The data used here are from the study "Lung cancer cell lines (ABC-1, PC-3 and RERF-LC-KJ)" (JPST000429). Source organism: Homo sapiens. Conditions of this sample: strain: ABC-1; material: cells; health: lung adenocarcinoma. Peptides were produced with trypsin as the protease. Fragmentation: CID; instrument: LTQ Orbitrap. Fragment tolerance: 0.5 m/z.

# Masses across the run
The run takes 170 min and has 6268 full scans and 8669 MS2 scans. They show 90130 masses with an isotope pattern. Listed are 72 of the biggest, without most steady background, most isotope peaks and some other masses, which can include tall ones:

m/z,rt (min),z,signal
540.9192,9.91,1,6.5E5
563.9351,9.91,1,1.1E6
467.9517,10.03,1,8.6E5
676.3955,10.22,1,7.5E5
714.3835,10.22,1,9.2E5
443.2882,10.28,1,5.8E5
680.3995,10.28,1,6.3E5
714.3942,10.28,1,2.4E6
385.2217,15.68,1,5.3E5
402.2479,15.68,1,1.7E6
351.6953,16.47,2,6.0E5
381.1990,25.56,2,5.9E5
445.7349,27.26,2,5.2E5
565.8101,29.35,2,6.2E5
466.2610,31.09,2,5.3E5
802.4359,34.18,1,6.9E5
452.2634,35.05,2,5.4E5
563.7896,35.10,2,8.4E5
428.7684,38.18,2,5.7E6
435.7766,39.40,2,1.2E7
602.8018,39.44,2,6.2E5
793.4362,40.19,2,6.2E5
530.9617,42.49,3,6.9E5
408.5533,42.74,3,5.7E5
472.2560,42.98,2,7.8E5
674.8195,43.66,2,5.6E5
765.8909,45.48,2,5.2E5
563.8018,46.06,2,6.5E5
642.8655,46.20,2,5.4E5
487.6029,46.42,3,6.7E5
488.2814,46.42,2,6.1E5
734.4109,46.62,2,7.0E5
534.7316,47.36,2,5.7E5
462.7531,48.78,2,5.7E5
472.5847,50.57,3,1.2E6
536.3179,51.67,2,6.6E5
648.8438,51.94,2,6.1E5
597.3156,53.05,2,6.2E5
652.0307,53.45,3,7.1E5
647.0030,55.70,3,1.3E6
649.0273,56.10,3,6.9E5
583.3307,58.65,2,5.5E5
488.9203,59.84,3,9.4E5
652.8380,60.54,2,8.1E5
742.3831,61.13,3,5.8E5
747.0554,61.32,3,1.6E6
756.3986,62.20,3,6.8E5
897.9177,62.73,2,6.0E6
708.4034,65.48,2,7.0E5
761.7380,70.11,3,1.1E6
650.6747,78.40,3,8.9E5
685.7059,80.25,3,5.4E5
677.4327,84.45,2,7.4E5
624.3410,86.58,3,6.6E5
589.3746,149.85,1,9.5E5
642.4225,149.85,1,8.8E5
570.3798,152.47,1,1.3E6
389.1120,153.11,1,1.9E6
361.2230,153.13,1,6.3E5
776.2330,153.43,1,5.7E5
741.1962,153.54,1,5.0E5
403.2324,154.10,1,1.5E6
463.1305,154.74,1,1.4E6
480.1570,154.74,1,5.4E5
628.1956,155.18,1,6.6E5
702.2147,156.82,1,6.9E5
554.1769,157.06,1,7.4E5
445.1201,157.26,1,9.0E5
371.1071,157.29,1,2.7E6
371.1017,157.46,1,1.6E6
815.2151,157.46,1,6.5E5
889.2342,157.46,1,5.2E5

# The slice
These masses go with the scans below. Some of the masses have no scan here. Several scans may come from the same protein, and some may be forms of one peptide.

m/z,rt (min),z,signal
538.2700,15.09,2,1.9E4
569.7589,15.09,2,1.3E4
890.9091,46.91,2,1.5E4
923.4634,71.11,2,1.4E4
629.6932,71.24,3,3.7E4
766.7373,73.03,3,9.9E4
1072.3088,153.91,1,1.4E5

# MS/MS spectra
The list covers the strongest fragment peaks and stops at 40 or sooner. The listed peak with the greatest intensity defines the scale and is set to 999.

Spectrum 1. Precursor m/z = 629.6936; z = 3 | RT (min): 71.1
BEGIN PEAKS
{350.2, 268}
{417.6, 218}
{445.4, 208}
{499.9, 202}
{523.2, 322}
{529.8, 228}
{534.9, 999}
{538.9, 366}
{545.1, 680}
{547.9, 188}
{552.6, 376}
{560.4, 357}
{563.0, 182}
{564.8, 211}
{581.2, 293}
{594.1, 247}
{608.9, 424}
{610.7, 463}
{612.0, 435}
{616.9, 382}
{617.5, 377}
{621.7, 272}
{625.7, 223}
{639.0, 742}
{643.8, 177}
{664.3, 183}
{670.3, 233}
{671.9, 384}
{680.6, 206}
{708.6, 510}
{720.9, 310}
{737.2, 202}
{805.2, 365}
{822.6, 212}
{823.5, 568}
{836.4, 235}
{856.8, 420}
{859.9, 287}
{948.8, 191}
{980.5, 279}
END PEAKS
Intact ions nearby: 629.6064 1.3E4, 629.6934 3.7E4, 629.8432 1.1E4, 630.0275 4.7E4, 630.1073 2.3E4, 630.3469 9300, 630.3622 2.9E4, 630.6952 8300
Peptide call: no peptide assigned

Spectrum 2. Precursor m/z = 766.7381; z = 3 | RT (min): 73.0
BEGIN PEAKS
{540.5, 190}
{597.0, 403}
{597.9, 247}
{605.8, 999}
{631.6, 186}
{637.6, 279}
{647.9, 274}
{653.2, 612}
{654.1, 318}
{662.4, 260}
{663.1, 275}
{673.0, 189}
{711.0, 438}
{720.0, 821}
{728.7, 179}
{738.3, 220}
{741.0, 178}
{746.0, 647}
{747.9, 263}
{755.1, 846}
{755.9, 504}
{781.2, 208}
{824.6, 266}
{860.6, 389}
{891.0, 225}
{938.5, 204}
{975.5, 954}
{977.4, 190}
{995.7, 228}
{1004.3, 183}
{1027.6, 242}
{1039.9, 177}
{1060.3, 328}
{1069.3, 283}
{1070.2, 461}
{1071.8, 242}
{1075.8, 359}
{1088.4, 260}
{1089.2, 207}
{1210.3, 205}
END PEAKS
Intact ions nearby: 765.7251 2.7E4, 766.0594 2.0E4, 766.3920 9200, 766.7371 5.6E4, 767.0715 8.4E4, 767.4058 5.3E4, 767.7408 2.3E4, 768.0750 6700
Peptide call: unknown

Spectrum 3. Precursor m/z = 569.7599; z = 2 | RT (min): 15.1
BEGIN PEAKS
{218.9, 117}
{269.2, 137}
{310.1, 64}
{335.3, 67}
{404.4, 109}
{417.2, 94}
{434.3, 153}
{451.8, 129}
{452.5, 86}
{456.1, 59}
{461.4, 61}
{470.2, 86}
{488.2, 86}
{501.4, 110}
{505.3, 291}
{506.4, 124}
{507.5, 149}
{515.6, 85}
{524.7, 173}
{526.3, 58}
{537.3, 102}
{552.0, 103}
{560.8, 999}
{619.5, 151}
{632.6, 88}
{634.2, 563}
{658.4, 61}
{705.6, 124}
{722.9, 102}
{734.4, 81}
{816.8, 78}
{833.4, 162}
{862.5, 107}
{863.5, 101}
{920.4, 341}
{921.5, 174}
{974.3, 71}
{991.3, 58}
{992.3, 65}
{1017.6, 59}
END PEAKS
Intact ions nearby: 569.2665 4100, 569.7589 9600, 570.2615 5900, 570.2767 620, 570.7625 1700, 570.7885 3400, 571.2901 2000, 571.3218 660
Peptide call: SMSQAETEGAK
Probability correct: 0.99
From: GRIP and coiled-coil domain-containing protein 2 (GCC2, Q8IWJ2)
Peak annotations:
* 404.4 = y4
* 705.6 = y7
* 833.4 = y8
* 920.4 = y9
* 526.3 = y10++
* 218.9 = b2
* 434.3 = b4
* 992.3 = b10
* 417.2 = b4-NH3
* 974.3 = b10-H2O
* 488.2 = b5-NH3 or y5-NH3
* 505.3 = y5 or b5
* 634.2 = y6 or b6
* 560.8 = precursor-H2O++

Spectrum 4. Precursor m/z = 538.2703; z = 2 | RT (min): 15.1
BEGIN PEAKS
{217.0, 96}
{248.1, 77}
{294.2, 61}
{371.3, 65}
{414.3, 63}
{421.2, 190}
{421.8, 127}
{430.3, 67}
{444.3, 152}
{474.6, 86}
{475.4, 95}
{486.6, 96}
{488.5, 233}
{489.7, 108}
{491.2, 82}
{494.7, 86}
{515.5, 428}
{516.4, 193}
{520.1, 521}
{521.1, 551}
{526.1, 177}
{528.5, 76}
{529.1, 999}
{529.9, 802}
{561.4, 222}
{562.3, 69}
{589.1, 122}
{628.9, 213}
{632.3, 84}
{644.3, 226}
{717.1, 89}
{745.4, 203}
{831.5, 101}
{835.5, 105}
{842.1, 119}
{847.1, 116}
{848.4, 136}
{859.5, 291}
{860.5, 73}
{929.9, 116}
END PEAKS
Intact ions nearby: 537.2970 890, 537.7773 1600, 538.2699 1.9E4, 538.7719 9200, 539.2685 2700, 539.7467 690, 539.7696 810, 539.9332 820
Peptide call: TDNTEAPVTK
Probability correct: 0.99
From: Sodium-dependent phosphate transport protein 2B (SLC34A2, O95436)
Peak annotations:
* 248.1 = y2
* 444.3 = y4
* 515.5 = y5
* 644.3 = y6
* 745.4 = y7
* 859.5 = y8
* 430.3 = y8++
* 217.0 = b2
* 561.4 = b5
* 632.3 = b6
* 414.3 = b4-H2O
* 529.1 = precursor-H2O++
* 516.4 = y5 isotope
* 562.3 = b5 isotope
* 860.5 = y8 isotope

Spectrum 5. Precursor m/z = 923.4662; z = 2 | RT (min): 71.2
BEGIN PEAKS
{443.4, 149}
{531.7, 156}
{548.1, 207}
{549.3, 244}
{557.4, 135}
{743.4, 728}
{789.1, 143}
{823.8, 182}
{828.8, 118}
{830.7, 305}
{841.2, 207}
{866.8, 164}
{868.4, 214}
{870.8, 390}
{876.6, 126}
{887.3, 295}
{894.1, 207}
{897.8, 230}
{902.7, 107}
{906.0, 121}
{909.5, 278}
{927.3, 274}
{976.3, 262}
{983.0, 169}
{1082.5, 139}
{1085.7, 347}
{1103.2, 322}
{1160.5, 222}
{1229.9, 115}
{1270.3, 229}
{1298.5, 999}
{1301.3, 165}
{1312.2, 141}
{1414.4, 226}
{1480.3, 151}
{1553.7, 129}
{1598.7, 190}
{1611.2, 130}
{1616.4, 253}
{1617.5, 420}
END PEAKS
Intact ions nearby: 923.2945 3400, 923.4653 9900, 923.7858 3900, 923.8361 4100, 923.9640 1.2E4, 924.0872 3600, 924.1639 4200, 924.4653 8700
Peptide call: ESFLAPSSGVQPTLAMPN
Probability correct: 0.30
From: Desmoglein-2 (DSG2, Q14126), if the peptide is right
Peak annotations:
* 743.4 = y7
* 1298.5 = y13
* 548.1 = b5
* 1103.2 = b11
* 1301.3 = b13
* 1414.4 = b14
* 1616.4 = b16

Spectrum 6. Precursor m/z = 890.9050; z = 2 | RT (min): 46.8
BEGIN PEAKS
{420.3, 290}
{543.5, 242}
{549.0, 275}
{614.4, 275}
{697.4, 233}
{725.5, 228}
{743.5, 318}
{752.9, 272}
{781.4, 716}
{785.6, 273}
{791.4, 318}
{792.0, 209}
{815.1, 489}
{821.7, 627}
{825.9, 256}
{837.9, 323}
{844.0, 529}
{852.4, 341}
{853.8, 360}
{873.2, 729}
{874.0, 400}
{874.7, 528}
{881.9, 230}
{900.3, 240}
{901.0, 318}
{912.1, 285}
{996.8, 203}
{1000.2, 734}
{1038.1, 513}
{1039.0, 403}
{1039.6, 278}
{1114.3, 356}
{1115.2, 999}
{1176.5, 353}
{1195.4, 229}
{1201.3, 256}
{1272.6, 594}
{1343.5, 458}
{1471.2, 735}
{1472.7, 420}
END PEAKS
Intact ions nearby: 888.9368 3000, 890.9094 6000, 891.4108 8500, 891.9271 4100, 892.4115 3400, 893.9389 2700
Peptide call: EELQSGVDAANSAAQQY
Probability correct: 0.99
From: Ras GTPase-activating-like protein IQGAP1 (IQGAP1, P46940)
Peak annotations:
* 781.4 = y7
* 852.4 = y8
* 1038.1 = y10
* 1000.2 = b10
* 1114.3 = b11
* 1201.3 = b12
* 1272.6 = b13
* 1343.5 = b14
* 725.5 = b7-H2O
* 912.1 = b9-NH3
* 881.9 = precursor-H2O++
* 1039.0 = y10 isotope

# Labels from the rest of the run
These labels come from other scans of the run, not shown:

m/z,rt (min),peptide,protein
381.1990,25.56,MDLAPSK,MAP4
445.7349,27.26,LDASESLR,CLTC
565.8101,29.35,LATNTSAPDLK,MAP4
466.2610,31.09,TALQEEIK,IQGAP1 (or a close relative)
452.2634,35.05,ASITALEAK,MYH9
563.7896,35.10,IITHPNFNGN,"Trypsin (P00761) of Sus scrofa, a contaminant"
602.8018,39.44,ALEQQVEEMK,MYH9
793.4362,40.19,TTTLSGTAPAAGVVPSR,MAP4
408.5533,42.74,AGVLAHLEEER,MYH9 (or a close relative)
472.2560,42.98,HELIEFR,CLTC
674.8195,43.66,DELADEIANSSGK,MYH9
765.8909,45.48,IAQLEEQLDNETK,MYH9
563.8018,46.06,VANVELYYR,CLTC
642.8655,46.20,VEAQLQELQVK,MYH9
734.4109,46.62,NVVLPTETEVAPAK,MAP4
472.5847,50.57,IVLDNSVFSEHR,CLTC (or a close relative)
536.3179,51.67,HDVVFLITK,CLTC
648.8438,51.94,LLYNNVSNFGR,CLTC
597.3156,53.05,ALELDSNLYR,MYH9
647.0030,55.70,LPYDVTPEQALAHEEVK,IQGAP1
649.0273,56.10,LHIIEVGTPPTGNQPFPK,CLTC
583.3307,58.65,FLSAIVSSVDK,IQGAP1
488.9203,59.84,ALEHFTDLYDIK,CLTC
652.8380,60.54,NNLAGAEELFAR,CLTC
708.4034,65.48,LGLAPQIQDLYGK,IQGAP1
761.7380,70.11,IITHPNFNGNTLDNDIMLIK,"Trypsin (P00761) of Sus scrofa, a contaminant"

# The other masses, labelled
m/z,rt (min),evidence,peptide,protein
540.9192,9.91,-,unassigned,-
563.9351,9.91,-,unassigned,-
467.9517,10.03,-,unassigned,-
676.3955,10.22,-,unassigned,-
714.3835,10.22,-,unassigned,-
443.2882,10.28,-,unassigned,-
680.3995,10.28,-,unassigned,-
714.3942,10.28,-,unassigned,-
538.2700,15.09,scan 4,TDNTEAPVTK,SLC34A2
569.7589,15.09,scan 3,SMSQAETEGAK,GCC2
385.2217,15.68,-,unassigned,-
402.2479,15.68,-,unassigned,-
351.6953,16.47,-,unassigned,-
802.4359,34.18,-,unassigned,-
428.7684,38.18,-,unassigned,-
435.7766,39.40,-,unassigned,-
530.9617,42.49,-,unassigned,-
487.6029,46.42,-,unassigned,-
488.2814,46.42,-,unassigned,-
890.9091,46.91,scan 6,EELQSGVDAANSAAQQY,IQGAP1
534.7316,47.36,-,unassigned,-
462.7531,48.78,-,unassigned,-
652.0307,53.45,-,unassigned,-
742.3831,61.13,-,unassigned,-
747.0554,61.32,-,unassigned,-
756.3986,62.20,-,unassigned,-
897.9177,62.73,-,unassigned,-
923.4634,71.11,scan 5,ESFLAPSSGVQPTLAMPN (only a guess),"DSG2, if the peptide is right"
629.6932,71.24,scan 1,unassigned,-
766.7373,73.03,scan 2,unassigned,-
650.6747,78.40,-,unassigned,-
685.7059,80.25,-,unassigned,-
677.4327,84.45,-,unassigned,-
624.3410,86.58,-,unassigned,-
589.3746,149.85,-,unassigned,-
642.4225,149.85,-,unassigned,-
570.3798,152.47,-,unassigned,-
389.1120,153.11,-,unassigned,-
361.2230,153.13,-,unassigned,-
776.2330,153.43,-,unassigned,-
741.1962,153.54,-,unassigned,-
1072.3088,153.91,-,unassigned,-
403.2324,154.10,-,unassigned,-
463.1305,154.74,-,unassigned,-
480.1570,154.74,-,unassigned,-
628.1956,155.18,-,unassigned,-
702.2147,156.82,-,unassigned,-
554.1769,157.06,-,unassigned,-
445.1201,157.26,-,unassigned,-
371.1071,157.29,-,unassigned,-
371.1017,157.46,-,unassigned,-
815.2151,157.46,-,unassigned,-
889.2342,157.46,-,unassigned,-